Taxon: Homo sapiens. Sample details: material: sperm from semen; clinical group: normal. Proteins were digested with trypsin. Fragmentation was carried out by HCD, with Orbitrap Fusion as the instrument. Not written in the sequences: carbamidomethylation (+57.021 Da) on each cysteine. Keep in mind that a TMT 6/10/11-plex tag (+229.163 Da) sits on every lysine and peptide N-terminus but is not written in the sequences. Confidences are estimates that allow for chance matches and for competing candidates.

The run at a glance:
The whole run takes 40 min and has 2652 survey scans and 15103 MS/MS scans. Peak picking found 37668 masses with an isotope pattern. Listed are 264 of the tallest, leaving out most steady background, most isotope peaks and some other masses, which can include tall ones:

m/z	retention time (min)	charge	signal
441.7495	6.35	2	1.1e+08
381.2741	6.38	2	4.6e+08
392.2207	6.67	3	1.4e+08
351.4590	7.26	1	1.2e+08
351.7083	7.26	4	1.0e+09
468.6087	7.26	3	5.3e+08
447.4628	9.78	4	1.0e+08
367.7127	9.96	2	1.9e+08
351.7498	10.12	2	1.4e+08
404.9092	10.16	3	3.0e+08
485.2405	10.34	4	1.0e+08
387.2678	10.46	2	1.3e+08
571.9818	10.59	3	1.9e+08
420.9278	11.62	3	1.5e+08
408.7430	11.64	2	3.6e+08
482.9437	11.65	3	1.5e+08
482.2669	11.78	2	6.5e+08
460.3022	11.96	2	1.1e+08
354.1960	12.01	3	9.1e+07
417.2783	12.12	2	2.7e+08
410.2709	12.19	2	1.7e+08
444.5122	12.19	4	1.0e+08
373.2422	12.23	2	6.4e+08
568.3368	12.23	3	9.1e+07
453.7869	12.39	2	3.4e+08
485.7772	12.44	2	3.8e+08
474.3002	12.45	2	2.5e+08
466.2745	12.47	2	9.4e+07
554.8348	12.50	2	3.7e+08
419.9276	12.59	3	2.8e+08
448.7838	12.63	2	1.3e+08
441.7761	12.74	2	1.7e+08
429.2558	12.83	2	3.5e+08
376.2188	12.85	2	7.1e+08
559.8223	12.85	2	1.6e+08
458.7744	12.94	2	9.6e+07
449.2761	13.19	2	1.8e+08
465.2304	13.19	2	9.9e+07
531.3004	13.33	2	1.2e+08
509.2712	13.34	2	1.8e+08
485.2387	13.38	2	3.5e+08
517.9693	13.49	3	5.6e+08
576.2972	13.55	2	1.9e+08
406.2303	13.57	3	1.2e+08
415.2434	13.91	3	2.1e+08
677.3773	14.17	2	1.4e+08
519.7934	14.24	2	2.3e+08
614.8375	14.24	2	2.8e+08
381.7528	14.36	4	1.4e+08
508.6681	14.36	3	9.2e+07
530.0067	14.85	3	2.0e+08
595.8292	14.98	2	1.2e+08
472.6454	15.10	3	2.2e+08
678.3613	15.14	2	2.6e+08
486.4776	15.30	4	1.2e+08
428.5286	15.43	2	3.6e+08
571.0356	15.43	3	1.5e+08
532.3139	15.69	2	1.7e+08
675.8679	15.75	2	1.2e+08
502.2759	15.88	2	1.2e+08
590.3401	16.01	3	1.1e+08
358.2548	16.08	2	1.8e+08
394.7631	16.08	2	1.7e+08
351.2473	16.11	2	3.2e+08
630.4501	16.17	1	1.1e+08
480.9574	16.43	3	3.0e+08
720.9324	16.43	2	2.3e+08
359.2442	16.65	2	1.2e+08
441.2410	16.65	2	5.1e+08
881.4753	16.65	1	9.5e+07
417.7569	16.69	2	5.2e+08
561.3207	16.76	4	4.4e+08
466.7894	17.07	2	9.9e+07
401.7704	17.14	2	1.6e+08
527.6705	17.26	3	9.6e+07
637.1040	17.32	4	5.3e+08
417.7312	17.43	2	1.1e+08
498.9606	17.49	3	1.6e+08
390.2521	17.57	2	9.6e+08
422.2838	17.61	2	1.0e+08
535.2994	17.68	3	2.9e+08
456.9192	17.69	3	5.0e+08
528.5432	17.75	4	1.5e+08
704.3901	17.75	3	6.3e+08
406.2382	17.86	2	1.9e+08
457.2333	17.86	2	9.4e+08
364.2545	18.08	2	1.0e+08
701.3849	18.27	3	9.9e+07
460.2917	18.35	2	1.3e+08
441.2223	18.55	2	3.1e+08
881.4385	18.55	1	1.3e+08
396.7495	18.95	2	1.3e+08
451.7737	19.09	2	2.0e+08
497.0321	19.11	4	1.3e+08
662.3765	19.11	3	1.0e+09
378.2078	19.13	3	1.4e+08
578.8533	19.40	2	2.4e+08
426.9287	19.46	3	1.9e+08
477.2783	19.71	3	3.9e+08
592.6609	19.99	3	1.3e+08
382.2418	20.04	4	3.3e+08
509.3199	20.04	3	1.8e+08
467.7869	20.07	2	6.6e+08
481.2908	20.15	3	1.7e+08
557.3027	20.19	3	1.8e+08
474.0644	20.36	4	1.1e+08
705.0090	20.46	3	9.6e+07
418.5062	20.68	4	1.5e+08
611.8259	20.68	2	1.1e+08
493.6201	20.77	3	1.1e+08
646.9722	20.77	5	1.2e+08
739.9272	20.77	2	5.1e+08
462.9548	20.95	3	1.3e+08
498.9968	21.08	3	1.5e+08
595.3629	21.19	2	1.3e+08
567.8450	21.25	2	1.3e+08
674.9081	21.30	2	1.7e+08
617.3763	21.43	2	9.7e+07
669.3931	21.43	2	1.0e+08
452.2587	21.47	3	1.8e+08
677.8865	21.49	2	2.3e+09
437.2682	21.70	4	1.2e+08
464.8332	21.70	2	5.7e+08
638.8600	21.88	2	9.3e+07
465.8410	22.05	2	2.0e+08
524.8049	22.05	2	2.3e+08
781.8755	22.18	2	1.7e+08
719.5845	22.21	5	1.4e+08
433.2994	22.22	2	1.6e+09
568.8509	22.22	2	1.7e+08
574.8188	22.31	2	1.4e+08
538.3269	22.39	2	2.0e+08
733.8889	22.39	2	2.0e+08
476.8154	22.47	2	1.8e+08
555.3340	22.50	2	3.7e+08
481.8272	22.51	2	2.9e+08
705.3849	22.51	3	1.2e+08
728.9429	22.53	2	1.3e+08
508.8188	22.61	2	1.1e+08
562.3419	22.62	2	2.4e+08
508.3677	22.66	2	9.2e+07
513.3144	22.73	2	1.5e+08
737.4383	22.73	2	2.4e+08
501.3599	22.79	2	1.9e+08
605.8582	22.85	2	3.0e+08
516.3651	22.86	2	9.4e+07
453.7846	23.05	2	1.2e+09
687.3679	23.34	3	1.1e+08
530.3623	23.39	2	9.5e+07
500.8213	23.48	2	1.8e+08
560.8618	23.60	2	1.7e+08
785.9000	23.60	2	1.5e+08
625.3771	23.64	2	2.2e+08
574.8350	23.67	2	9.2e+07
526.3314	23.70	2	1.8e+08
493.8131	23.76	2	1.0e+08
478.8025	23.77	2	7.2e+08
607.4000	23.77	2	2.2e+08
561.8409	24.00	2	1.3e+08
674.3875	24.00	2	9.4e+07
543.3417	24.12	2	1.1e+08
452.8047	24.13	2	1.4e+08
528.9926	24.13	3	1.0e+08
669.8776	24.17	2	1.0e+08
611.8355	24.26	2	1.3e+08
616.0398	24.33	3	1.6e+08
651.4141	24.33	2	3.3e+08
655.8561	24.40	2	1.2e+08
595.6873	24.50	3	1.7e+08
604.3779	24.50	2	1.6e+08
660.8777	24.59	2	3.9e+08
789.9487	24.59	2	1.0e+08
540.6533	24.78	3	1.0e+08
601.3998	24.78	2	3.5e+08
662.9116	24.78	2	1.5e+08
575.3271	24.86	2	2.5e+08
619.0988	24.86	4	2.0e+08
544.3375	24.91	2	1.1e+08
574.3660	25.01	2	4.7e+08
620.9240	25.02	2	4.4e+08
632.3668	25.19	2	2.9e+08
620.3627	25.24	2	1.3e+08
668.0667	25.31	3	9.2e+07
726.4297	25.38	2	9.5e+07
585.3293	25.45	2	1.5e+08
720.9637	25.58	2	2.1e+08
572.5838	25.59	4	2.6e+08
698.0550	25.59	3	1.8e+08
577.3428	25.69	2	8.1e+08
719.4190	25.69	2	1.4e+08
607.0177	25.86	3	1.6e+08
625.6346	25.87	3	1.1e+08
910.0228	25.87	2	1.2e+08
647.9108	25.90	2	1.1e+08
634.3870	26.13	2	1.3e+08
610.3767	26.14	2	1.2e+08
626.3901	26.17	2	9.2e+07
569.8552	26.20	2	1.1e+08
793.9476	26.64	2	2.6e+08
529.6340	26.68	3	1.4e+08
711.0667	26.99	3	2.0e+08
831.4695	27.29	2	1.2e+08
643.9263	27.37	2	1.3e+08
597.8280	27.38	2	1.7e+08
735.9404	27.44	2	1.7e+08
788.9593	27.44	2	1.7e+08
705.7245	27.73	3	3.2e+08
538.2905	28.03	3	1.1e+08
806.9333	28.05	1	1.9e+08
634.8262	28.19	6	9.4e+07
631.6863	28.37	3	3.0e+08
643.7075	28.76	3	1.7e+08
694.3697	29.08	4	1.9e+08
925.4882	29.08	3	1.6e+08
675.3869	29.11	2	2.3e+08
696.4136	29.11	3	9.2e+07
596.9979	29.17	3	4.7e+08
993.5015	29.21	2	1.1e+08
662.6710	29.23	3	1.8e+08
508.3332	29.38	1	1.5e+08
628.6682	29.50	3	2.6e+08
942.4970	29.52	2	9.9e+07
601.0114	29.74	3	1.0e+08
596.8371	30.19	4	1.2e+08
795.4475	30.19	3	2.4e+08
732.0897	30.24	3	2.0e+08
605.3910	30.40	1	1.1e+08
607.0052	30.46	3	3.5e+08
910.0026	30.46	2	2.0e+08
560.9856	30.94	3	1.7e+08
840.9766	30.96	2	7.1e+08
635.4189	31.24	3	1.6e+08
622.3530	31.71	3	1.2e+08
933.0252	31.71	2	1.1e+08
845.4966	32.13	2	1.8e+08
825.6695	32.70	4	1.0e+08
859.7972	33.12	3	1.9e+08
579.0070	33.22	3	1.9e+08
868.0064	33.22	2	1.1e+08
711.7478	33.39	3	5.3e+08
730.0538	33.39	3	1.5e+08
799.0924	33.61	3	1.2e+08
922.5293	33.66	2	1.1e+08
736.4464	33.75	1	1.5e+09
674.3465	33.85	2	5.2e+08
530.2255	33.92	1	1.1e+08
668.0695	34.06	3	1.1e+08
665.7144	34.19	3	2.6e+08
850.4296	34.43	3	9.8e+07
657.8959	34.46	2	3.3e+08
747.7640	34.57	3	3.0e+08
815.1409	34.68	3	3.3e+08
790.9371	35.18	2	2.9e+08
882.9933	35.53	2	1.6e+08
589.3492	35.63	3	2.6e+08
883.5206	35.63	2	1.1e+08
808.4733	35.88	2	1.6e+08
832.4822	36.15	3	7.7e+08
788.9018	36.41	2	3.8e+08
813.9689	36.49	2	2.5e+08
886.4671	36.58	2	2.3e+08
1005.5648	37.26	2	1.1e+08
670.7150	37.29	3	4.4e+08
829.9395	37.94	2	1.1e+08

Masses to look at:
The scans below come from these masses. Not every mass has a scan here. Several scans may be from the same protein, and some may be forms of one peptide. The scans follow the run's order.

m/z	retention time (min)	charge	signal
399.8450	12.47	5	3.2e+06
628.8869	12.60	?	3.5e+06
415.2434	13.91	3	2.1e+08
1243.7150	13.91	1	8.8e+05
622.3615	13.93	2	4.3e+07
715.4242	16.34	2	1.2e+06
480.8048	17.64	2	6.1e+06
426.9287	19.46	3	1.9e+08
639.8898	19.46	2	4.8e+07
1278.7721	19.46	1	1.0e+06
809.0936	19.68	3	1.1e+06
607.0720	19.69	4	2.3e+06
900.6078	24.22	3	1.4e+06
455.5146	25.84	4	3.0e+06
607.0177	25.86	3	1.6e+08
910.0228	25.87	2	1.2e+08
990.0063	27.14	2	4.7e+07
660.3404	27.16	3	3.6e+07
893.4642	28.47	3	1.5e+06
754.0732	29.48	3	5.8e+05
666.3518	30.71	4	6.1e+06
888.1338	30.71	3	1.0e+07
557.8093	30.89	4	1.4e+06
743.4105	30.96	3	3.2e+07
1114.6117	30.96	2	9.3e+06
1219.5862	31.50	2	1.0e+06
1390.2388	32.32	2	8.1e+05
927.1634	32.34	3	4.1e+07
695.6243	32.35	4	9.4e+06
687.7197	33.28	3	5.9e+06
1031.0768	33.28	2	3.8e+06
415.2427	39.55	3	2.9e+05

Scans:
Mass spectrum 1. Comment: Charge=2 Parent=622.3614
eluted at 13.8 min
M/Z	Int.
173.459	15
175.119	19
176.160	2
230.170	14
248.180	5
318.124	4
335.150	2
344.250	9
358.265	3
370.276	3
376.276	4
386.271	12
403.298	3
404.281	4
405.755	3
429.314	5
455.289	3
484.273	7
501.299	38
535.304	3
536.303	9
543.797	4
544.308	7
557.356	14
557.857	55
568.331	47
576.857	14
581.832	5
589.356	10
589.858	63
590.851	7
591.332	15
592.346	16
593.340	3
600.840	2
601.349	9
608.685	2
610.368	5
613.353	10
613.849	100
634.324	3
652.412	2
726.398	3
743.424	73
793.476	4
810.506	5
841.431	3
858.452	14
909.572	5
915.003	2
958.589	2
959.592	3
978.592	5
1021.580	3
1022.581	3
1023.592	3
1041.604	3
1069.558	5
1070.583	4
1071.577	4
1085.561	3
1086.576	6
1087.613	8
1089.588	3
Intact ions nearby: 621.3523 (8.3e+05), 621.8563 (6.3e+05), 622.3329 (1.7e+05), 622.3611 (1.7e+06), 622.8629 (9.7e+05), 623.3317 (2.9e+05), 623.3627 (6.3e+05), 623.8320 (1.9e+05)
Suggested sequence: RDPVLVCR, 0.95
Peak assignments: 175.119: y1 | 230.170: cleaved tag | 318.124: y2-NH3 | 335.150: y2 | 386.271: b1 | 405.755: b5++ | 455.289: b6++ | 484.273: b2-NH3 | 501.299: b2 | 535.304: b7++ | 613.353: p-H2O++ | 613.849: p-NH3++ | 726.398: y6-NH3 | 743.424: y6 | 793.476: b5-NH3 | 810.506: b5 | 841.431: y7-NH3 | 858.452: y7 | 909.572: b6

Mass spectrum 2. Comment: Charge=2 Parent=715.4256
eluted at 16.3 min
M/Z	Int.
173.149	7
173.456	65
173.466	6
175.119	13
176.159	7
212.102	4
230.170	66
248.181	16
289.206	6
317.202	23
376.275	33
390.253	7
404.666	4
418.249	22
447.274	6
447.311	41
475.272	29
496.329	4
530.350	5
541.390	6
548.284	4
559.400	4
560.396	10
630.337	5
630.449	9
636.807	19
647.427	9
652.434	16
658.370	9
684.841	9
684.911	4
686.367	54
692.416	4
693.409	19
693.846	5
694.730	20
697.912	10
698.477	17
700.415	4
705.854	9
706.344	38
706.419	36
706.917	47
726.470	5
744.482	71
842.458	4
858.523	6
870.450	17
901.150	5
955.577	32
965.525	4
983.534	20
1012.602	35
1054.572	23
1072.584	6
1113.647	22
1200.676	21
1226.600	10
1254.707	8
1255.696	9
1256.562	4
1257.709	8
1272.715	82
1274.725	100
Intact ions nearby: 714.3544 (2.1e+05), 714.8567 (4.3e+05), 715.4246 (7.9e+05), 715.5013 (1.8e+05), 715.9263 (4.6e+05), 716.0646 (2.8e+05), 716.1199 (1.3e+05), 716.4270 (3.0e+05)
Suggested sequence: STGPNPSIAK, 0.99
Peak assignments: 212.102: int. PN | 230.170: cleaved tag | 289.206: a1 | 317.202: b1 | 376.275: y1 | 390.253: a2 | 418.249: b2 | 447.274: a3 | 447.311: y2 | 475.272: b3 | 560.396: y3 | 647.427: y4 | 658.370: a5 | 686.367: b5 | 706.419: p-H2O++ | 706.917: p-NH3++ | 726.470: y5-H2O | 744.482: y5 | 842.458: a7 | 858.523: y6 | 870.450: b7 | 955.577: y7 | 965.525: b8-H2O | 983.534: b8 | 1012.602: y8 | 1054.572: b9 | 1113.647: y9

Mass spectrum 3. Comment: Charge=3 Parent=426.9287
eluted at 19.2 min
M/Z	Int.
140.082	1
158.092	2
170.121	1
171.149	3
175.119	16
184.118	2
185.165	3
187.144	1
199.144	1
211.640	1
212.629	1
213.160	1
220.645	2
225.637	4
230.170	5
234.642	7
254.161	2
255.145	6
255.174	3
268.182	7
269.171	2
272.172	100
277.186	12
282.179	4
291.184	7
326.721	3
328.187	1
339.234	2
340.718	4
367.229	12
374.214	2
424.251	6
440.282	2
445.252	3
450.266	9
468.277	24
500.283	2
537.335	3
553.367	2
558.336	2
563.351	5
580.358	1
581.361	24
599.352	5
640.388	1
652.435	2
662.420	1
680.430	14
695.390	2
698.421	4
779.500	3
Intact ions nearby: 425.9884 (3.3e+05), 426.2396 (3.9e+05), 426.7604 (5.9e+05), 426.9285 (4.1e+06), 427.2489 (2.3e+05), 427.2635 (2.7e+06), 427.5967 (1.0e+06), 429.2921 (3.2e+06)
Suggested sequence: HTLVVLDPR, 0.99
Peak assignments: 158.092: y1-NH3 | 171.149: int. VV-CO | 175.119: y1 | 184.118: b1++ | 185.165: int. LV-CO | 199.144: int. VV | 213.160: int. LV | 225.637: b2-H2O++ | 230.170: cleaved tag | 234.642: b2++ | 254.161: y2-H2O | 255.145: y2-NH3 | 272.172: y2 | 282.179: b3-H2O++ | 291.184: b3++ | 328.187: int. VLD | 339.234: a1 | 340.718: b4++ | 367.229: b1 | 440.282: a2 | 450.266: b2-H2O | 468.277: b2 | 500.283: y4 | 553.367: a3 | 563.351: b3-H2O | 581.361: b3 | 599.352: y5 | 652.435: a4 | 662.420: b4-H2O | 680.430: b4 | 698.421: y6 | 779.500: b5

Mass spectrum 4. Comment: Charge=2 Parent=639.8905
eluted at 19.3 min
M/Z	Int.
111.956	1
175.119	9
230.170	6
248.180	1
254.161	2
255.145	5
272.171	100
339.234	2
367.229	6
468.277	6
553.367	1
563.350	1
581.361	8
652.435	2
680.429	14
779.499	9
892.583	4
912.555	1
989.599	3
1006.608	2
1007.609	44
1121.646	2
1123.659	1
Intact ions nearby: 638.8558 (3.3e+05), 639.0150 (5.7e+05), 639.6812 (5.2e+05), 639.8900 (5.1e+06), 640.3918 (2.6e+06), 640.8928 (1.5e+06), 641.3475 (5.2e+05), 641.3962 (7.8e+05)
Same neutral mass as scan 3, in a different charge state and at about the same time. Recurring here: scan 3's b1, b2, b3, b4, b5, y1 and y2.
Suggested sequence: HTLVVLDPR, 0.99
Peak assignments: 175.119: y1 | 230.170: cleaved tag | 254.161: y2-H2O | 255.145: y2-NH3 | 272.171: y2 | 339.234: a1 | 367.229: b1 | 468.277: b2 | 553.367: a3 | 563.350: b3-H2O | 581.361: b3 | 652.435: a4 | 680.429: b4 | 779.499: b5 | 892.583: b6 | 912.555: y8 | 989.599: b7-H2O | 1007.609: b7

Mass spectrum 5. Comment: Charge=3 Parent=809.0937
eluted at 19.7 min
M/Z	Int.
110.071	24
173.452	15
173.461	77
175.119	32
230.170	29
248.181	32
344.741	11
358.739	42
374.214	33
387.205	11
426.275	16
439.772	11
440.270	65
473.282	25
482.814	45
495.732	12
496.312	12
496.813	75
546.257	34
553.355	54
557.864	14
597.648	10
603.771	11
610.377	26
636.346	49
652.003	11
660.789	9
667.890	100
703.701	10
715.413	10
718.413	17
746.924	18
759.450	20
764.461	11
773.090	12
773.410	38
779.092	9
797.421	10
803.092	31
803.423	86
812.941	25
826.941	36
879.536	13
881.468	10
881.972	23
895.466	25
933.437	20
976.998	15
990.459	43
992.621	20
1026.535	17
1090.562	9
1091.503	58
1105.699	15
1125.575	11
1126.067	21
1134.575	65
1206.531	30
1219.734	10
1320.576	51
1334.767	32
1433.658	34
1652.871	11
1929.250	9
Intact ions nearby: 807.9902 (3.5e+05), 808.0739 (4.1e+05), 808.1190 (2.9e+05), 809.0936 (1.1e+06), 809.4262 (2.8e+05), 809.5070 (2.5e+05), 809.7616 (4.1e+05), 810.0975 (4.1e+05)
Suggested sequence: KEYILNDTGCHYVGAAR, 0.99
Peak assignments: 110.071: imm H | 175.119: y1 | 230.170: cleaved tag | 358.739: b2++ | 374.214: y4 | 387.205: y7++ | 440.270: b3++ | 473.282: y5 | 495.732: y9++ | 496.813: b4++ | 546.257: y10++ | 553.355: b5++ | 603.771: y11++ | 610.377: b6++ | 636.346: y6 | 660.789: y12++ | 667.890: b7++ | 718.413: b8++ | 746.924: b9++ | 773.410: y7 | 803.092: p-H2O+++ | 803.423: p-NH3+++ | 826.941: b10++ | 879.536: b3 | 895.466: b11++ | 933.437: y8 | 976.998: b12++ | 990.459: y9 | 992.621: b4 | 1026.535: b13++ | 1090.562: b15++ | 1091.503: y10 | 1105.699: b5 | 1206.531: y11 | 1219.734: b6 | 1320.576: y12 | 1334.767: b7 | 1433.658: y13 | 1652.871: b10

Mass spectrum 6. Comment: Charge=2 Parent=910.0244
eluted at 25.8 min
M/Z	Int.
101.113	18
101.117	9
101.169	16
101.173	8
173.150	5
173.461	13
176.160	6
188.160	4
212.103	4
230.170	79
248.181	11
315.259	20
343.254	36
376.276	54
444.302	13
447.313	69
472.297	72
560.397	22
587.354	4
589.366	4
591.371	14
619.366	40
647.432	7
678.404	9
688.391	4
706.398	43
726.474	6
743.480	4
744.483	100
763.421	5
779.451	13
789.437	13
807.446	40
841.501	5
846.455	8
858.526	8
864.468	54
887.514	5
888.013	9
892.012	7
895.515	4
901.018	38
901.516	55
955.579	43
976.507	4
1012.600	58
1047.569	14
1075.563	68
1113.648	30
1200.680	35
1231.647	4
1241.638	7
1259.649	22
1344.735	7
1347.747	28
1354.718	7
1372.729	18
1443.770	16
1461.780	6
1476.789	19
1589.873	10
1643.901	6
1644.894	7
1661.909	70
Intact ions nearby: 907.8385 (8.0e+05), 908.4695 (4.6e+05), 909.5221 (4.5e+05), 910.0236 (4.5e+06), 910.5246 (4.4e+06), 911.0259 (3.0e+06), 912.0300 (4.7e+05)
Compared with scan 2, the neutral mass is about 389.20 Da heavier. Shared peaks include scan 2's y2, y3, y4, y5, y6, y7, y8 and y9. Shifted by that mass: that scan's b1 to 706.398 (b4 here), b2 to 807.446 (b5 here), b3 to 864.468 (b6 here), b5 to 1075.563 (b8 here), b7 to 1259.649 (b10 here).
Suggested sequence: LEFSTGPNPSIAK, 0.99
Peak assignments: 212.103: int. PN | 230.170: cleaved tag | 315.259: a1 | 343.254: b1 | 376.276: y1 | 444.302: a2 | 447.313: y2 | 472.297: b2 | 560.397: y3 | 591.371: a3 | 619.366: b3 | 647.432: y4 | 678.404: a4 | 688.391: b4-H2O | 706.398: b4 | 726.474: y5-H2O | 744.483: y5 | 779.451: a5 | 789.437: b5-H2O | 807.446: b5 | 841.501: y6-NH3 | 846.455: b6-H2O | 858.526: y6 | 864.468: b6 | 901.018: p-H2O++ | 901.516: p-NH3++ | 955.579: y7 | 1012.600: y8 | 1047.569: a8 | 1075.563: b8 | 1113.648: y9 | 1200.680: y10 | 1231.647: a10 | 1241.638: b10-H2O | 1259.649: b10 | 1344.735: a11 | 1347.747: y11 | 1354.718: b11-H2O | 1372.729: b11 | 1443.770: b12 | 1476.789: y12

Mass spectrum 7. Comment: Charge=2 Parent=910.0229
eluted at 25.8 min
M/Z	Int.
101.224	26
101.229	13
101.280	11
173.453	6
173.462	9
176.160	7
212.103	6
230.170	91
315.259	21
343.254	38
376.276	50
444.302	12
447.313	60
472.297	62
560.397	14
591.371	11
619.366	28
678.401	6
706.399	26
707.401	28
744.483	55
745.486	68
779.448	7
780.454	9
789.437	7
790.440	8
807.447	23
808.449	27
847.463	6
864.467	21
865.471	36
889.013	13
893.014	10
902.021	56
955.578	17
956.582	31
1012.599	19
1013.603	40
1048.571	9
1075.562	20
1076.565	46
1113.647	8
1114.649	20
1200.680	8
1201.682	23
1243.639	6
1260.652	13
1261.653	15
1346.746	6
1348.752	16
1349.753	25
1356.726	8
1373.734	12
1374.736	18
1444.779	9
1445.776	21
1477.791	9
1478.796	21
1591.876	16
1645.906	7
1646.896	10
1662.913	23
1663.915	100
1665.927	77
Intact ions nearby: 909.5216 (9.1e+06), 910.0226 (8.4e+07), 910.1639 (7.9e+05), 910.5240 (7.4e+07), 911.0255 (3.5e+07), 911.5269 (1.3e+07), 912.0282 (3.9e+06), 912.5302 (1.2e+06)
Same precursor as scan 6 and at about the same time. Recurring here: scan 6's y1, y2, y3, y5, y7, y8, y9 and y10.
Suggested sequence: LEFSTGPNPSIAK, 0.99
Peak assignments: 230.170: cleaved tag | 315.259: a1 | 343.254: b1 | 376.276: y1 | 444.302: a2 | 447.313: y2 | 472.297: b2 | 560.397: y3 | 591.371: a3 | 619.366: b3 | 678.401: a4 | 706.399: b4 | 744.483: y5 | 779.448: a5 | 789.437: b5-H2O | 807.447: b5 | 864.467: b6 | 955.578: y7 | 1012.599: y8 | 1075.562: b8 | 1113.647: y9 | 1200.680: y10

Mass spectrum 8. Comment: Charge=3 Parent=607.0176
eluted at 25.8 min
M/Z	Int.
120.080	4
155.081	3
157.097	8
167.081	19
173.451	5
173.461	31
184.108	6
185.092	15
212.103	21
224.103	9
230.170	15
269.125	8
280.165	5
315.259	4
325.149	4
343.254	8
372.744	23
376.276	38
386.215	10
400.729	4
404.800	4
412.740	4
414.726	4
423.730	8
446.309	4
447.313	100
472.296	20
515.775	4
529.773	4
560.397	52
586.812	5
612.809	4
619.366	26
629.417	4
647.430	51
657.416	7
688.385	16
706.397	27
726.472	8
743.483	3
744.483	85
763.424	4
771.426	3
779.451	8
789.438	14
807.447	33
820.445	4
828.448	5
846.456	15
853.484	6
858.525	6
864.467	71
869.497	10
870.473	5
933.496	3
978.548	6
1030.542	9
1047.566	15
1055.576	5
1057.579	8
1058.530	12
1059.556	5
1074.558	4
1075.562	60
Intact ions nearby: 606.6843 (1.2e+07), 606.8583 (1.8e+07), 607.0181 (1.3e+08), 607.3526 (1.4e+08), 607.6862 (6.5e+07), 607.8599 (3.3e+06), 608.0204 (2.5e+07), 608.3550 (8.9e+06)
The same neutral mass as scan 7, at another charge and at about the same time. Recurring here: that scan's b4, b5, b6, b8, y1, y2, y3 and y5.
Suggested sequence: LEFSTGPNPSIAK, 0.99
Peak assignments: 120.080: imm F | 155.081: int. GP | 157.097: int. PS-CO | 167.081: int. PS-H2O | 184.108: int. PN-CO | 185.092: int. PS | 212.103: int. PN | 230.170: cleaved tag | 269.125: int. GPN | 315.259: a1 | 343.254: b1 | 372.744: y5++ | 376.276: y1 | 447.313: y2 | 472.296: b2 | 560.397: y3 | 619.366: b3 | 629.417: y4-H2O | 647.430: y4 | 688.385: b4-H2O | 706.397: b4 | 726.472: y5-H2O | 744.483: y5 | 779.451: a5 | 789.438: b5-H2O | 807.447: b5 | 846.456: b6-H2O | 858.525: y6 | 864.467: b6 | 1047.566: a8 | 1058.530: b8-NH3 | 1075.562: b8

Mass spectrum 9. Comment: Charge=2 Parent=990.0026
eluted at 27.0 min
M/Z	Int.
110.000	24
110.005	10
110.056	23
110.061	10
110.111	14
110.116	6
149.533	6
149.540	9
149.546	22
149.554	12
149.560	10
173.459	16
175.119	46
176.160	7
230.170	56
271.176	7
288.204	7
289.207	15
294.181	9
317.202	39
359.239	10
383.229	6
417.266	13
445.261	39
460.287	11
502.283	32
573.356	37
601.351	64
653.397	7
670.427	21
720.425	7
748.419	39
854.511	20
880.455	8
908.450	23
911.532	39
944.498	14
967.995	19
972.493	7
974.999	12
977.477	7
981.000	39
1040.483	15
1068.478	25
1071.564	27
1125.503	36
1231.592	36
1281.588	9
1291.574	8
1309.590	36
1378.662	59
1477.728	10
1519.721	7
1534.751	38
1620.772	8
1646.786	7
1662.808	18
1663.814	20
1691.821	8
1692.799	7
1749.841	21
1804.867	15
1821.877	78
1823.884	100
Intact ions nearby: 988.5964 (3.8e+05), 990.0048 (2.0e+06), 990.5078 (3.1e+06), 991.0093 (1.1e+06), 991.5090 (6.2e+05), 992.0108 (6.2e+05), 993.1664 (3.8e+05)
Suggested sequence: SQGVFCCGPSPLTAIR, 0.99
Peak assignments: 175.119: y1 | 230.170: cleaved tag | 271.176: y2-NH3 | 288.204: y2 | 289.207: a1 | 317.202: b1 | 359.239: y3 | 383.229: int. PLTA | 417.266: a2 | 445.261: b2 | 460.287: y4 | 502.283: b3 | 573.356: a4 | 601.351: b4 | 653.397: y6-NH3 | 670.427: y6 | 720.425: a5 | 748.419: b5 | 854.511: y8 | 880.455: a6 | 908.450: b6 | 911.532: y9 | 981.000: p-H2O++ | 1040.483: a7 | 1068.478: b7 | 1071.564: y10 | 1125.503: b8 | 1231.592: y11 | 1281.588: a10 | 1291.574: b10-H2O | 1309.590: b10 | 1378.662: y12 | 1477.728: y13 | 1519.721: b12 | 1534.751: y14 | 1620.772: b13 | 1662.808: y15 | 1663.814: a14 | 1691.821: b14

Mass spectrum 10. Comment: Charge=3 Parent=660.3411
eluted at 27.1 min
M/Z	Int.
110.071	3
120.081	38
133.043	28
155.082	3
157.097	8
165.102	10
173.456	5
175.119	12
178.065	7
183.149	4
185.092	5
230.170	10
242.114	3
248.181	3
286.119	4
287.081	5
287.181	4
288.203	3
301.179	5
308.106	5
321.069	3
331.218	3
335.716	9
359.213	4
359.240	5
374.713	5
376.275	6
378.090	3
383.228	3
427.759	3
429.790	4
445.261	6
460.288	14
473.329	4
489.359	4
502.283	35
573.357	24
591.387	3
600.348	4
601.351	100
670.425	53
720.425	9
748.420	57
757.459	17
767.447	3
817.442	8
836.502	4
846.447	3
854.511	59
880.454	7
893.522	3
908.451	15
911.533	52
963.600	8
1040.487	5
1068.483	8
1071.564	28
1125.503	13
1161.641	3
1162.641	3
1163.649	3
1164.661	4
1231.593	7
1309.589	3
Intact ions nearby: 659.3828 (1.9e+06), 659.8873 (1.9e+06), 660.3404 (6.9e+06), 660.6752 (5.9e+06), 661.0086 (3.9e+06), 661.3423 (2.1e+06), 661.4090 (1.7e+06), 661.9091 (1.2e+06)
The same neutral mass as scan 9, at another charge and at about the same time. The peaks in common include scan 9's y2, y3, y4, y6, y8, y9, y10 and y11.
Suggested sequence: SQGVFCCGPSPLTAIR, 0.99
Peak assignments: 120.081: imm F | 133.043: imm C(cam) | 155.082: int. GP | 157.097: int. GV | 175.119: y1 | 185.092: int. PS | 230.170: cleaved tag | 242.114: int. GPS | 288.203: y2 | 308.106: int. FC | 321.069: int. CC | 335.716: y6++ | 359.240: y3 | 378.090: int. CCG | 383.228: int. PLTA | 427.759: y8++ | 445.261: b2 | 460.288: y4 | 502.283: b3 | 573.357: a4 | 601.351: b4 | 670.425: y6 | 720.425: a5 | 748.420: b5 | 757.459: y7 | 836.502: y8-H2O | 854.511: y8 | 880.454: a6 | 893.522: y9-H2O | 908.451: b6 | 911.533: y9 | 1040.487: a7 | 1068.483: b7 | 1071.564: y10 | 1125.503: b8 | 1231.593: y11 | 1309.589: b10

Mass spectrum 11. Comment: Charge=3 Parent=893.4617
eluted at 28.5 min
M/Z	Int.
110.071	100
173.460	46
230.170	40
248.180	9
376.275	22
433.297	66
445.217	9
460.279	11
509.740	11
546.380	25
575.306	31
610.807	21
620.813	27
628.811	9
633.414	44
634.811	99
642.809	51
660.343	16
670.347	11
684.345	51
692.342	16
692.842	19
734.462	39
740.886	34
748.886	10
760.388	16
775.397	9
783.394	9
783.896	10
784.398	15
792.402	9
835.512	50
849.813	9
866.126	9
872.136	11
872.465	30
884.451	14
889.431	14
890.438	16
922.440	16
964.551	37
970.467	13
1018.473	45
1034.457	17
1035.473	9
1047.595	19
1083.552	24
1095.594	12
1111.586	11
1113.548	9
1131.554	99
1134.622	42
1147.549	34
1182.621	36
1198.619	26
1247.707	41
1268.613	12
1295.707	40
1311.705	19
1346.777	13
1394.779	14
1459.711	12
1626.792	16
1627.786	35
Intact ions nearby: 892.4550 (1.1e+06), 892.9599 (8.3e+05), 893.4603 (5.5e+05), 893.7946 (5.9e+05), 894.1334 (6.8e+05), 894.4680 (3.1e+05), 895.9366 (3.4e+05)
Suggested sequence: MVN(deam)GQEELHVISM(ox)ETTSIGK, 0.98
Peak assignments: 110.071: imm H | 230.170: cleaved tag | 376.275: y1 | 433.297: y2 | 460.279: b2 | 546.380: y3 | 575.306: b3 | 633.414: y4 | 634.811: b9++ | 684.345: b10++ | 734.462: y5 | 740.886: b11++ | 760.388: b5 | 775.397: b12-H2O++ | 784.398: b12++ | 835.512: y6 | 872.136: p-CH4SO+++ | 872.465: p-CH4SO+++ M+1 | 889.431: b6 | 890.438: b6 M+1 | 922.440: b14++ | 964.551: y7 | 1018.473: b7 | 1047.595: y8-CH4SO | 1111.586: y8 | 1113.548: b8-H2O | 1131.554: b8 | 1134.622: y9-CH4SO | 1198.619: y9 | 1247.707: y10-CH4SO | 1268.613: b9 | 1311.705: y10 | 1346.777: y11-CH4SO

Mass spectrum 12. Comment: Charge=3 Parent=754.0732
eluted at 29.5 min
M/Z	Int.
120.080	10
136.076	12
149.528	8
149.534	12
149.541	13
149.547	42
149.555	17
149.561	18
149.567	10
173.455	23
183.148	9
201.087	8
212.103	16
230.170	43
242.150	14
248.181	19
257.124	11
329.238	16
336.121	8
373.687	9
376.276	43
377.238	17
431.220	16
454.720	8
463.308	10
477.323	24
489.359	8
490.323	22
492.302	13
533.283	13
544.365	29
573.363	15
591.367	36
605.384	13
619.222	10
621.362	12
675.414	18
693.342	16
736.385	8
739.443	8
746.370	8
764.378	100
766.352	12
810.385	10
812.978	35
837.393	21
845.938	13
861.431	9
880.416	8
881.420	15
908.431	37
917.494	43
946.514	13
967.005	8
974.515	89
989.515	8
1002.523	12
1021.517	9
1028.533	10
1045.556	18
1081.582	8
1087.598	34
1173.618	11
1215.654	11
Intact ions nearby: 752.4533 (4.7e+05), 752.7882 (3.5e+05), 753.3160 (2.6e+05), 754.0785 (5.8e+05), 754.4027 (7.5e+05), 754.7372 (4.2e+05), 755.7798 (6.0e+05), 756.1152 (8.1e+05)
Suggested sequence: W(diox)TGSAPILQQYYNTK, 0.85
Peak assignments: 136.076: imm Y | 230.170: cleaved tag | 376.276: y1 | 477.323: y2 | 591.367: y3 | 693.342: b4 | 736.385: a5 | 746.370: b5-H2O | 764.378: b5 | 861.431: b6 | 917.494: y5 | 946.514: a7 | 974.515: b7 | 1028.533: y6-NH3 | 1045.556: y6 | 1087.598: b8 | 1173.618: y7 | 1215.654: b9

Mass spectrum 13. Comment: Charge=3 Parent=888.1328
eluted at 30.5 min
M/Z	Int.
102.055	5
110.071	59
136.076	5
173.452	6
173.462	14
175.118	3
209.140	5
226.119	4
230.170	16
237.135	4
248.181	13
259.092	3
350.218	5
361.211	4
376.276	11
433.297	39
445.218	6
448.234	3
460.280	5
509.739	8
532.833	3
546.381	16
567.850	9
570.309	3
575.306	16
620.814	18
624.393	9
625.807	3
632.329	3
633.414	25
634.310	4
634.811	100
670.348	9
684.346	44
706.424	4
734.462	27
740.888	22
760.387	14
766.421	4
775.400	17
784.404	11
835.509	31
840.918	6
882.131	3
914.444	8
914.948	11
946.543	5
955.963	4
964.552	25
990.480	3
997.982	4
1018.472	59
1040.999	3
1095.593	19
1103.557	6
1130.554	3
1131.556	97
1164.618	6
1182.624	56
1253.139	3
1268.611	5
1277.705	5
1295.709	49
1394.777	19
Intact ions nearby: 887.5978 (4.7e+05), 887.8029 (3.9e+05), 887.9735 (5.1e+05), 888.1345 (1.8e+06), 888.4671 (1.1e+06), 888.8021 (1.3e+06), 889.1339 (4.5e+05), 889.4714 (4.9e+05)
Against scan 11, the neutral mass is about 15.99 Da lighter. Recurring here: scan 11's b12++, y1, y2, y3, y4, y5, y6 and y7. Moved by the same mass, divided by the ion's charge: that scan's b14++ to 914.444, y8 to 1095.593, y9 to 1182.624, y10 to 1295.709.
Suggested sequence: MVN(deam)GQEELHVISMETTSIGK, 0.99
Peak assignments: 102.055: imm E | 110.071: imm H | 209.140: int. HV-CO | 230.170: cleaved tag | 237.135: int. HV | 259.092: int. EE | 350.218: int. LHV | 361.211: b1 | 376.276: y1 | 433.297: y2 | 460.280: b2 | 546.381: y3 | 575.306: b3 | 625.807: b9-H2O++ | 632.329: b4 | 633.414: y4 | 634.811: b9++ | 684.346: b10++ | 734.462: y5 | 740.888: b11++ | 760.387: b5 | 766.421: y12++ | 775.400: b12-H2O++ | 784.404: b12++ | 835.509: y6 | 840.918: b13-H2O++ | 882.131: p-H2O+++ | 914.444: b14++ | 914.948: b14++ M+1 | 946.543: y7-H2O | 955.963: b15-H2O++ | 964.552: y7 | 990.480: a7 | 1018.472: b7 | 1095.593: y8 | 1103.557: a8 | 1131.556: b8 | 1164.618: y9-H2O | 1182.624: y9 | 1268.611: b9 | 1277.705: y10-H2O | 1295.709: y10 | 1394.777: y11

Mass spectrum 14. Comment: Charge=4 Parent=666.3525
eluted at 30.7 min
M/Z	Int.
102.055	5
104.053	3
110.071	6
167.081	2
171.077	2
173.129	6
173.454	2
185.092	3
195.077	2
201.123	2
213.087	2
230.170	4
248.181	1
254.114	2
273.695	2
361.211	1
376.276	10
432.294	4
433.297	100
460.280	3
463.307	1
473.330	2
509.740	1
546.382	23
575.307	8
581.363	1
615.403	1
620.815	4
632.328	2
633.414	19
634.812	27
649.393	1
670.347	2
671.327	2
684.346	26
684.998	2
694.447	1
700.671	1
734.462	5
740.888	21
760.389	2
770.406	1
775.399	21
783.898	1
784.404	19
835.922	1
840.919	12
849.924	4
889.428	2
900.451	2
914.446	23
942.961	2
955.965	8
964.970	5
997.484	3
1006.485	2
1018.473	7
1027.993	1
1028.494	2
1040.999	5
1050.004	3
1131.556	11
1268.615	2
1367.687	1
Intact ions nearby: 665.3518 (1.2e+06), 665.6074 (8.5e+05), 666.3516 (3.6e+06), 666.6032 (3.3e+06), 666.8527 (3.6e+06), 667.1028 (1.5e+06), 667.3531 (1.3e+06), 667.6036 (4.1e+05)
The same neutral mass as scan 13, at another charge and at about the same time. Recurring here: scan 13's b11++, b12++, b14++, y1, y2, y3, y4 and y5.
Suggested sequence: MVN(deam)GQEELHVISMETTSIGK, 0.99
Peak assignments: 102.055: imm E | 104.053: imm M | 110.071: imm H | 173.129: int. IS-CO | 201.123: int. IS | 230.170: cleaved tag | 273.695: y3++ | 361.211: b1 | 376.276: y1 | 433.297: y2 | 460.280: b2 | 463.307: int. LHVI | 546.382: y3 | 575.307: b3 | 615.403: y4-H2O | 632.328: b4 | 633.414: y4 | 634.812: b9++ | 684.346: b10++ | 734.462: y5 | 740.888: b11++ | 760.389: b5 | 775.399: b12-H2O++ | 784.404: b12++ | 840.919: b13-H2O++ | 849.924: b13++ | 889.428: b6 | 914.446: b14++ | 955.965: b15-H2O++ | 964.970: b15++ | 1006.485: b16-H2O++ | 1018.473: b7 | 1050.004: b17-H2O++ | 1131.556: b8 | 1268.615: b9 | 1367.687: b10

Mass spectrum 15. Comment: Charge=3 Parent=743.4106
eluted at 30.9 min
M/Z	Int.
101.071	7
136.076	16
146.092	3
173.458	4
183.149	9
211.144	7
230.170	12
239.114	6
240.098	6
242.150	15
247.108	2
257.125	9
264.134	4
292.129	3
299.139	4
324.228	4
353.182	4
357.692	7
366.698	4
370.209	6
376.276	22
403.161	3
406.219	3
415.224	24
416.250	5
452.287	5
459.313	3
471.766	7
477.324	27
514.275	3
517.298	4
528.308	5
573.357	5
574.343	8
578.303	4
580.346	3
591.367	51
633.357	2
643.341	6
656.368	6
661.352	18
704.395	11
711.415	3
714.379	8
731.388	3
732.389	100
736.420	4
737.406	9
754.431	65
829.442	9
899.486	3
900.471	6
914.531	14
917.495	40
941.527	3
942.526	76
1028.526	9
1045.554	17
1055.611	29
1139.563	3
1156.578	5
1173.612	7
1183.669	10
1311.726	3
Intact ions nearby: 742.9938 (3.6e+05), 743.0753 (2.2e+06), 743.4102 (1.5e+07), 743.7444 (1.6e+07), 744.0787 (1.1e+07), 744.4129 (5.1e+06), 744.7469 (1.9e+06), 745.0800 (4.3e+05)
Against scan 12, this peptide measures about 31.99 Da lighter. Recurring here: scan 12's y1, y2, y3, y5, y6 and y7. Moved by the same mass: scan 12's b4 to 661.352, b5 to 732.389, b6 to 829.442, b7 to 942.526, b8 to 1055.611.
Suggested sequence: WTGSAPILQQYYNTK, 0.99
Peak assignments: 101.071: imm Q | 136.076: imm Y | 183.149: int. PI-CO | 211.144: int. PI | 230.170: cleaved tag | 242.150: int. LQ | 257.125: int. QQ | 264.134: int. QY-CO | 292.129: int. QY | 324.228: int. PIL | 370.209: int. LQQ | 376.276: y1 | 416.250: b1 | 452.287: int. PILQ | 459.313: y2-H2O | 477.324: y2 | 514.275: y6-H2O++ | 517.298: b2 | 573.357: y3-H2O | 574.343: y3-NH3 | 578.303: y7-H2O++ | 580.346: int. PILQQ | 591.367: y3 | 633.357: a4 | 643.341: b4-H2O | 661.352: b4 | 704.395: a5 | 714.379: b5-H2O | 732.389: b5 | 736.420: y4-H2O | 737.406: p-H2O+++ | 754.431: y4 | 829.442: b6 | 899.486: y5-H2O | 900.471: y5-NH3 | 914.531: a7 | 917.495: y5 | 942.526: b7 | 1028.526: y6-NH3 | 1045.554: y6 | 1055.611: b8 | 1156.578: y7-NH3 | 1173.612: y7 | 1183.669: b9 | 1311.726: b10

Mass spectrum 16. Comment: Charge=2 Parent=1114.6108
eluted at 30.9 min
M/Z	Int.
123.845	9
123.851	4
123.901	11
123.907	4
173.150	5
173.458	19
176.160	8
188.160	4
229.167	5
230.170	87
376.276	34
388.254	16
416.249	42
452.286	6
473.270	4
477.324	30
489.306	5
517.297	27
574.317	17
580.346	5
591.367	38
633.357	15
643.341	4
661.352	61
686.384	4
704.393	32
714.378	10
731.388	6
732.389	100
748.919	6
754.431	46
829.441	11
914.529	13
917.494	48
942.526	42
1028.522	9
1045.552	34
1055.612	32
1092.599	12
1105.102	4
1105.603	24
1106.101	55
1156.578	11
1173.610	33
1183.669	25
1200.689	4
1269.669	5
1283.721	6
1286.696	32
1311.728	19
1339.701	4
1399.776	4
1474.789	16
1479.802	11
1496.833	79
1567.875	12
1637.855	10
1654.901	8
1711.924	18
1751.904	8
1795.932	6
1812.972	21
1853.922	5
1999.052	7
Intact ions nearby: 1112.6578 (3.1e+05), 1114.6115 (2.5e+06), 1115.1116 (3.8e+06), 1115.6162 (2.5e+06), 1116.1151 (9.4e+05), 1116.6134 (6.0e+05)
Same neutral mass as scan 15, in a different charge state and at about the same time. The peaks in common include scan 15's b10, y1, y2, y3, y4, y5, y6 and y7.
Suggested sequence: WTGSAPILQQYYNTK, 0.99
Peak assignments: 230.170: cleaved tag | 376.276: y1 | 388.254: a1 | 416.249: b1 | 452.286: int. PILQ | 477.324: y2 | 489.306: a2 | 517.297: b2 | 574.317: b3 | 580.346: int. PILQQ | 591.367: y3 | 633.357: a4 | 643.341: b4-H2O | 661.352: b4 | 704.393: a5 | 714.378: b5-H2O | 732.389: b5 | 748.919: y10++ | 754.431: y4 | 829.441: b6 | 914.529: a7 | 917.494: y5 | 942.526: b7 | 1028.522: y6-NH3 | 1045.552: y6 | 1055.612: b8 | 1105.603: p-H2O++ | 1106.101: p-NH3++ | 1156.578: y7-NH3 | 1173.610: y7 | 1183.669: b9 | 1269.669: y8-NH3 | 1286.696: y8 | 1311.728: b10 | 1399.776: y9 | 1474.789: b11 | 1479.802: y10-NH3 | 1496.833: y10 | 1567.875: y11 | 1637.855: b12 | 1654.901: y12 | 1711.924: y13 | 1751.904: b13 | 1795.932: y14-NH3 | 1812.972: y14

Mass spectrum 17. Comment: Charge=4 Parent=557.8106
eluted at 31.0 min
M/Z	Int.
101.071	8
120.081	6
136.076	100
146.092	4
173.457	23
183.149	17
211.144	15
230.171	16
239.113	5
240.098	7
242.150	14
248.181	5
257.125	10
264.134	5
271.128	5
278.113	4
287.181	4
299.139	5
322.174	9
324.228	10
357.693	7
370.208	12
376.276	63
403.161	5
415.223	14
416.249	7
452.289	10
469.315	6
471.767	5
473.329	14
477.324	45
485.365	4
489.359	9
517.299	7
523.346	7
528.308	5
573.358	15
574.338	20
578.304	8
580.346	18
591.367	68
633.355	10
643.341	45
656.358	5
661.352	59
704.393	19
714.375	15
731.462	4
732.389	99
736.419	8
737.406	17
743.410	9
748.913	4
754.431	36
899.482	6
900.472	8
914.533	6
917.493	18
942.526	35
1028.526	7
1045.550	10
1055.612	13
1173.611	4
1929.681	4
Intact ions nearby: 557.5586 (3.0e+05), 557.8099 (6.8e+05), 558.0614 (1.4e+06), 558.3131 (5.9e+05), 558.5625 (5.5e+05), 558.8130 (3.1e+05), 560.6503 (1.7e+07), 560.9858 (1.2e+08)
Same neutral mass as scan 15, at another charge and at about the same time. Recurring here: scan 15's b8, y1, y2, y3, y4, y5, y6 and y7.
Suggested sequence: WTGSAPILQQYYNTK, 0.99
Peak assignments: 101.071: imm Q | 136.076: imm Y | 183.149: int. PI-CO | 211.144: int. PI | 230.171: cleaved tag | 242.150: int. LQ | 257.125: int. QQ | 278.113: int. YN | 287.181: y3-H2O++ | 324.228: int. PIL | 370.208: int. LQQ | 376.276: y1 | 416.249: b1 | 452.289: int. PILQ | 477.324: y2 | 517.299: b2 | 573.358: y3-H2O | 574.338: y3-NH3 | 578.304: y7-H2O++ | 580.346: int. PILQQ | 591.367: y3 | 633.355: a4 | 643.341: b4-H2O | 661.352: b4 | 704.393: a5 | 714.375: b5-H2O | 732.389: b5 | 736.419: y4-H2O | 737.406: y4-NH3 | 743.410: p+++ | 748.913: y10++ | 754.431: y4 | 899.482: y5-H2O | 900.472: y5-NH3 | 914.533: a7 | 917.493: y5 | 942.526: b7 | 1028.526: y6-NH3 | 1045.550: y6 | 1055.612: b8 | 1173.611: y7

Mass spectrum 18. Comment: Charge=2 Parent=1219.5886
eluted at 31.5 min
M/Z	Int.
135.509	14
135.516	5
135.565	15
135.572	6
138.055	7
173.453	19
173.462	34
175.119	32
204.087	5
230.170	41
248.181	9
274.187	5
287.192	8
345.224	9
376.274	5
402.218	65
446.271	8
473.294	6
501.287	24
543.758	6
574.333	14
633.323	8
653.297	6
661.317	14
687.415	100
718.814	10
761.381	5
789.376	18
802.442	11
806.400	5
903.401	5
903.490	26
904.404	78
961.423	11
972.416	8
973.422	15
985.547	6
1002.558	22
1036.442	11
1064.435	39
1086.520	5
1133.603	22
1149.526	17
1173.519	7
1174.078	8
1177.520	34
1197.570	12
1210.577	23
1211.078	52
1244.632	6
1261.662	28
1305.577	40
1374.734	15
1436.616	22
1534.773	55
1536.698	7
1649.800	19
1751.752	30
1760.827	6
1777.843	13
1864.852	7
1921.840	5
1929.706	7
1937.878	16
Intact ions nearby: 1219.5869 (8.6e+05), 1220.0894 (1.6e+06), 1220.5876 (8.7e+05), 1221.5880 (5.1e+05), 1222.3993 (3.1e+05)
Suggested sequence: unassigned

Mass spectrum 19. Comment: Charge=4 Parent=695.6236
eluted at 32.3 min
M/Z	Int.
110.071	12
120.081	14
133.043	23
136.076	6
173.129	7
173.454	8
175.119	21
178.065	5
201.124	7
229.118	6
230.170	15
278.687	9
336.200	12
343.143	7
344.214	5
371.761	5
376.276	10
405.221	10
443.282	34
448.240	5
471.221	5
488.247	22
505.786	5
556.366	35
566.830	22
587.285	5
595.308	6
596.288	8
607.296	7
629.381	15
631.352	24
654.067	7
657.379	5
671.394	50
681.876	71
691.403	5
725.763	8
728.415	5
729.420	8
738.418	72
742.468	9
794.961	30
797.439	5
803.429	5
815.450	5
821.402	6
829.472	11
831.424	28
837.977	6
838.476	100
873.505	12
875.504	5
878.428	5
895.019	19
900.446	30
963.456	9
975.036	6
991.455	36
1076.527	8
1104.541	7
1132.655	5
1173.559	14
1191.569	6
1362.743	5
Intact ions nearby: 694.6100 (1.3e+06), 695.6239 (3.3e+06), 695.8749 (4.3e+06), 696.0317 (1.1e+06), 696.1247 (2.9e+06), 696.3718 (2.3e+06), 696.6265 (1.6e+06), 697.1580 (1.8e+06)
Suggested sequence: NVLDCCISLLTESSLKPTDR, 0.99
Peak assignments: 133.043: imm C(cam) | 173.129: int. IS-CO | 175.119: y1 | 201.124: int. IS | 229.118: int. LD | 230.170: cleaved tag | 344.214: b1 | 443.282: b2 | 471.221: y4-NH3 | 488.247: y4 | 556.366: b3 | 566.830: y8++ | 631.352: y9++ | 671.394: b4 | 681.876: y10++ | 738.418: y11++ | 794.961: y12++ | 803.429: a5 | 829.472: y13-H2O++ | 831.424: b5 | 838.476: y13++ | 895.019: y14++ | 963.456: a6 | 975.036: y15++ | 991.455: b6 | 1104.541: b7 | 1132.655: y8 | 1173.559: b8-H2O | 1191.569: b8 | 1362.743: y10

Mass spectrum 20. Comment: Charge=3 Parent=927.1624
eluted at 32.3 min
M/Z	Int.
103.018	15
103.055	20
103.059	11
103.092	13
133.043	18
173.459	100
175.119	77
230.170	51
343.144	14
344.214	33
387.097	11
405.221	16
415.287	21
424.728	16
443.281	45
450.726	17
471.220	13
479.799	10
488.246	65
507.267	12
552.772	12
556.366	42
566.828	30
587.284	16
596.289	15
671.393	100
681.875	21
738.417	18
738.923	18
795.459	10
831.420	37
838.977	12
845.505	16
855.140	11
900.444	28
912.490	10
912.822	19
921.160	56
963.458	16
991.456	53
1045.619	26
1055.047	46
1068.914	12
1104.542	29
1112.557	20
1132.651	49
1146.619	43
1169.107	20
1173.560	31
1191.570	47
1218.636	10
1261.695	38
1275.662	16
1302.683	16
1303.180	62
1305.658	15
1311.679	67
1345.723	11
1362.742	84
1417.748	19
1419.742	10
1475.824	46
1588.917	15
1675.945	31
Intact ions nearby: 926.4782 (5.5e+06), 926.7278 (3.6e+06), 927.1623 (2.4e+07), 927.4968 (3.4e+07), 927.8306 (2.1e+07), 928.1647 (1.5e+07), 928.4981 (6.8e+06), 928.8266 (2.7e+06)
Same neutral mass as scan 19, in a different charge state and at about the same time. Shared peaks include scan 19's b8, y1, y4, y8, y8++, y10, y10++ and y11++.
Suggested sequence: NVLDCCISLLTESSLKPTDR, 0.99
Peak assignments: 133.043: imm C(cam) | 175.119: y1 | 230.170: cleaved tag | 344.214: b1 | 415.287: a2 | 443.281: b2 | 471.220: y4-NH3 | 479.799: y6++ | 488.246: y4 | 556.366: b3 | 566.828: y8++ | 671.393: b4 | 681.875: y10++ | 738.417: y11++ | 738.923: y11++ M+1 | 831.420: b5 | 845.505: y5 | 921.160: p-H2O+++ | 963.458: a6 | 991.456: b6 | 1045.619: y7 | 1055.047: y16++ | 1104.542: b7 | 1112.557: y17++ | 1132.651: y8 | 1146.619: b16++ | 1169.107: y18++ | 1173.560: b8-H2O | 1191.570: b8 | 1218.636: y19++ | 1261.695: y9 | 1303.180: b19++ | 1345.723: y10-NH3 | 1362.742: y10 | 1417.748: b10 | 1475.824: y11 | 1588.917: y12 | 1675.945: y13

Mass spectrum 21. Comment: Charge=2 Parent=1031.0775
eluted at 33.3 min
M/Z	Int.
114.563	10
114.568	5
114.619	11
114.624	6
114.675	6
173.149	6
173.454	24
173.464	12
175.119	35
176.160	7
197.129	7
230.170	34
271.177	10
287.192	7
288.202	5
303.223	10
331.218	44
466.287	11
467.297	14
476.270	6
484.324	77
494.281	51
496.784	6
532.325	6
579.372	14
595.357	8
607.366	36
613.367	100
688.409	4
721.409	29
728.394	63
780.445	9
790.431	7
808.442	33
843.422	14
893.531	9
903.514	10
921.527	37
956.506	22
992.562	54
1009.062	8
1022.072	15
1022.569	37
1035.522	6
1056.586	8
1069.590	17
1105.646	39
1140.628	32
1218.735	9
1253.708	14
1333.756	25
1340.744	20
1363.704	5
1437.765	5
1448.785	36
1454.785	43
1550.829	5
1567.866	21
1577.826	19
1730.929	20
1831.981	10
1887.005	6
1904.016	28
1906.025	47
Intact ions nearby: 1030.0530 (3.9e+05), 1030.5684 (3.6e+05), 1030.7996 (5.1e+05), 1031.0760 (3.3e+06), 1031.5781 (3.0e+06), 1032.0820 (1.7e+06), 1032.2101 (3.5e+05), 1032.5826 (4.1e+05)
Suggested sequence: TYINSLAILDDEPVIR, 0.99
Peak assignments: 175.119: y1 | 197.129: int. PV | 230.170: cleaved tag | 271.177: y2-NH3 | 288.202: y2 | 303.223: a1 | 331.218: b1 | 466.287: a2 | 467.297: y4-NH3 | 476.270: b2-H2O | 484.324: y4 | 494.281: b2 | 579.372: a3 | 595.357: y5-H2O | 607.366: b3 | 613.367: y5 | 721.409: b4 | 728.394: y6 | 780.445: a5 | 790.431: b5-H2O | 808.442: b5 | 843.422: y7 | 893.531: a6 | 903.514: b6-H2O | 921.527: b6 | 956.506: y8 | 992.562: b7 | 1022.072: p-H2O++ | 1022.569: p-NH3++ | 1069.590: y9 | 1105.646: b8 | 1140.628: y10 | 1218.735: b9 | 1253.708: y11 | 1333.756: b10 | 1340.744: y12 | 1437.765: y13-NH3 | 1448.785: b11 | 1454.785: y13 | 1567.866: y14 | 1577.826: b12 | 1730.929: y15

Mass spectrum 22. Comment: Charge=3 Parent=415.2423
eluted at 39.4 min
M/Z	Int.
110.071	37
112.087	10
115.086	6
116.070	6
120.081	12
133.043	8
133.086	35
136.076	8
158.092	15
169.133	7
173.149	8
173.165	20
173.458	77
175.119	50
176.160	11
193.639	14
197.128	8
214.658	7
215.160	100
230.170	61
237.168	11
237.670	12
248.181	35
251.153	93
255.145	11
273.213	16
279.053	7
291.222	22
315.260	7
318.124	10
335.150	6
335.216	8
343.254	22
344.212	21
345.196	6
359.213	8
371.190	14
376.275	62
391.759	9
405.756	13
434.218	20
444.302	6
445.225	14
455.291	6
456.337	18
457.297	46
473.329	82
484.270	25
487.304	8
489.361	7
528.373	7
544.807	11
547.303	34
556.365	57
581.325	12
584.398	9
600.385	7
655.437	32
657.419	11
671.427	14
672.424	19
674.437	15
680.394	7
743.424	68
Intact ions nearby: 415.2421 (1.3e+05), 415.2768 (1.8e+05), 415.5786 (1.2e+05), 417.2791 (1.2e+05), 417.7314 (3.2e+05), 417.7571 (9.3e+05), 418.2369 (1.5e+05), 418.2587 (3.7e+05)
The same neutral mass as scan 1, in a different charge state, but 26 min later. The peaks in common include that scan's b5++, b6++, y1, y2 and y6.
Suggested sequence: RDPVLVCR, 0.99
Peak assignments: 112.087: imm R-NH3 | 133.043: imm C(cam) | 158.092: y1-NH3 | 175.119: y1 | 193.639: b1++ | 230.170: cleaved tag | 251.153: b2++ | 318.124: y2-NH3 | 335.150: y2 | 405.756: b5++ | 434.218: y3 | 455.291: b6++ | 484.270: b2-NH3 | 547.303: y4 | 581.325: b3-NH3 | 680.394: b4-NH3 | 743.424: y6

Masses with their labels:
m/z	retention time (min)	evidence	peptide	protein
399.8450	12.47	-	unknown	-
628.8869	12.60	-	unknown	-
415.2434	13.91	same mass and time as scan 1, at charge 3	RDPVLVCR	TGM4
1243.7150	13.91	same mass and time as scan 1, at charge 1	RDPVLVCR	TGM4
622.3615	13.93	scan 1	RDPVLVCR	TGM4
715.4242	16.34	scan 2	STGPNPSIAK	TGM4
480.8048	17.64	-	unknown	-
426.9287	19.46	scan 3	HTLVVLDPR	TGM4
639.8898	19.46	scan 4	HTLVVLDPR	TGM4
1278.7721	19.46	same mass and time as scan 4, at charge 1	HTLVVLDPR	TGM4
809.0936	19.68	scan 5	KEYILNDTGCHYVGAAR	TGM4
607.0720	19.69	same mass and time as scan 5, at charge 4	KEYILNDTGCHYVGAAR	TGM4
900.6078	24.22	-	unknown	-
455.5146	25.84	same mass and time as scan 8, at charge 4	LEFSTGPNPSIAK	TGM4
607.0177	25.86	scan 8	LEFSTGPNPSIAK	TGM4
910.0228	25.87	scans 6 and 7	LEFSTGPNPSIAK	TGM4
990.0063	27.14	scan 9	SQGVFCCGPSPLTAIR	TGM4
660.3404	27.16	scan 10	SQGVFCCGPSPLTAIR	TGM4
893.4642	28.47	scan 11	MVN(deam)GQEELHVISM(ox)ETTSIGK	TGM4
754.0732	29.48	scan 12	W(diox)TGSAPILQQYYNTK	TGM4
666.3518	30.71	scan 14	MVN(deam)GQEELHVISMETTSIGK	TGM4
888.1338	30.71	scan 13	MVN(deam)GQEELHVISMETTSIGK	TGM4
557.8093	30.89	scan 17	WTGSAPILQQYYNTK	TGM4
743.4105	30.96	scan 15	WTGSAPILQQYYNTK	TGM4
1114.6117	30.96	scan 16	WTGSAPILQQYYNTK	TGM4
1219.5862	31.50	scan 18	unknown	-
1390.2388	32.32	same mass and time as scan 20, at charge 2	NVLDCCISLLTESSLKPTDR	TGM4
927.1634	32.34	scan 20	NVLDCCISLLTESSLKPTDR	TGM4
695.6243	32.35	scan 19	NVLDCCISLLTESSLKPTDR	TGM4
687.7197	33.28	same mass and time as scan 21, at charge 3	TYINSLAILDDEPVIR	TGM4
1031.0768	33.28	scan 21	TYINSLAILDDEPVIR	TGM4
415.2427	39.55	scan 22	RDPVLVCR	TGM4

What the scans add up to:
- Scans 1, 2, 3, 4, 5, 6, 7, 8, 9, 10, 11, 12, 13, 14, 15, 16, 17, 19, 20, 21 and 22: 10 peptides of Protein-glutamine gamma-glutamyltransferase 4 (TGM4, P49221). These scans cover residues 60-81, 156-172, 187-214, 246-260, 357-372, 400-419 and 547-562 of its 684 residues.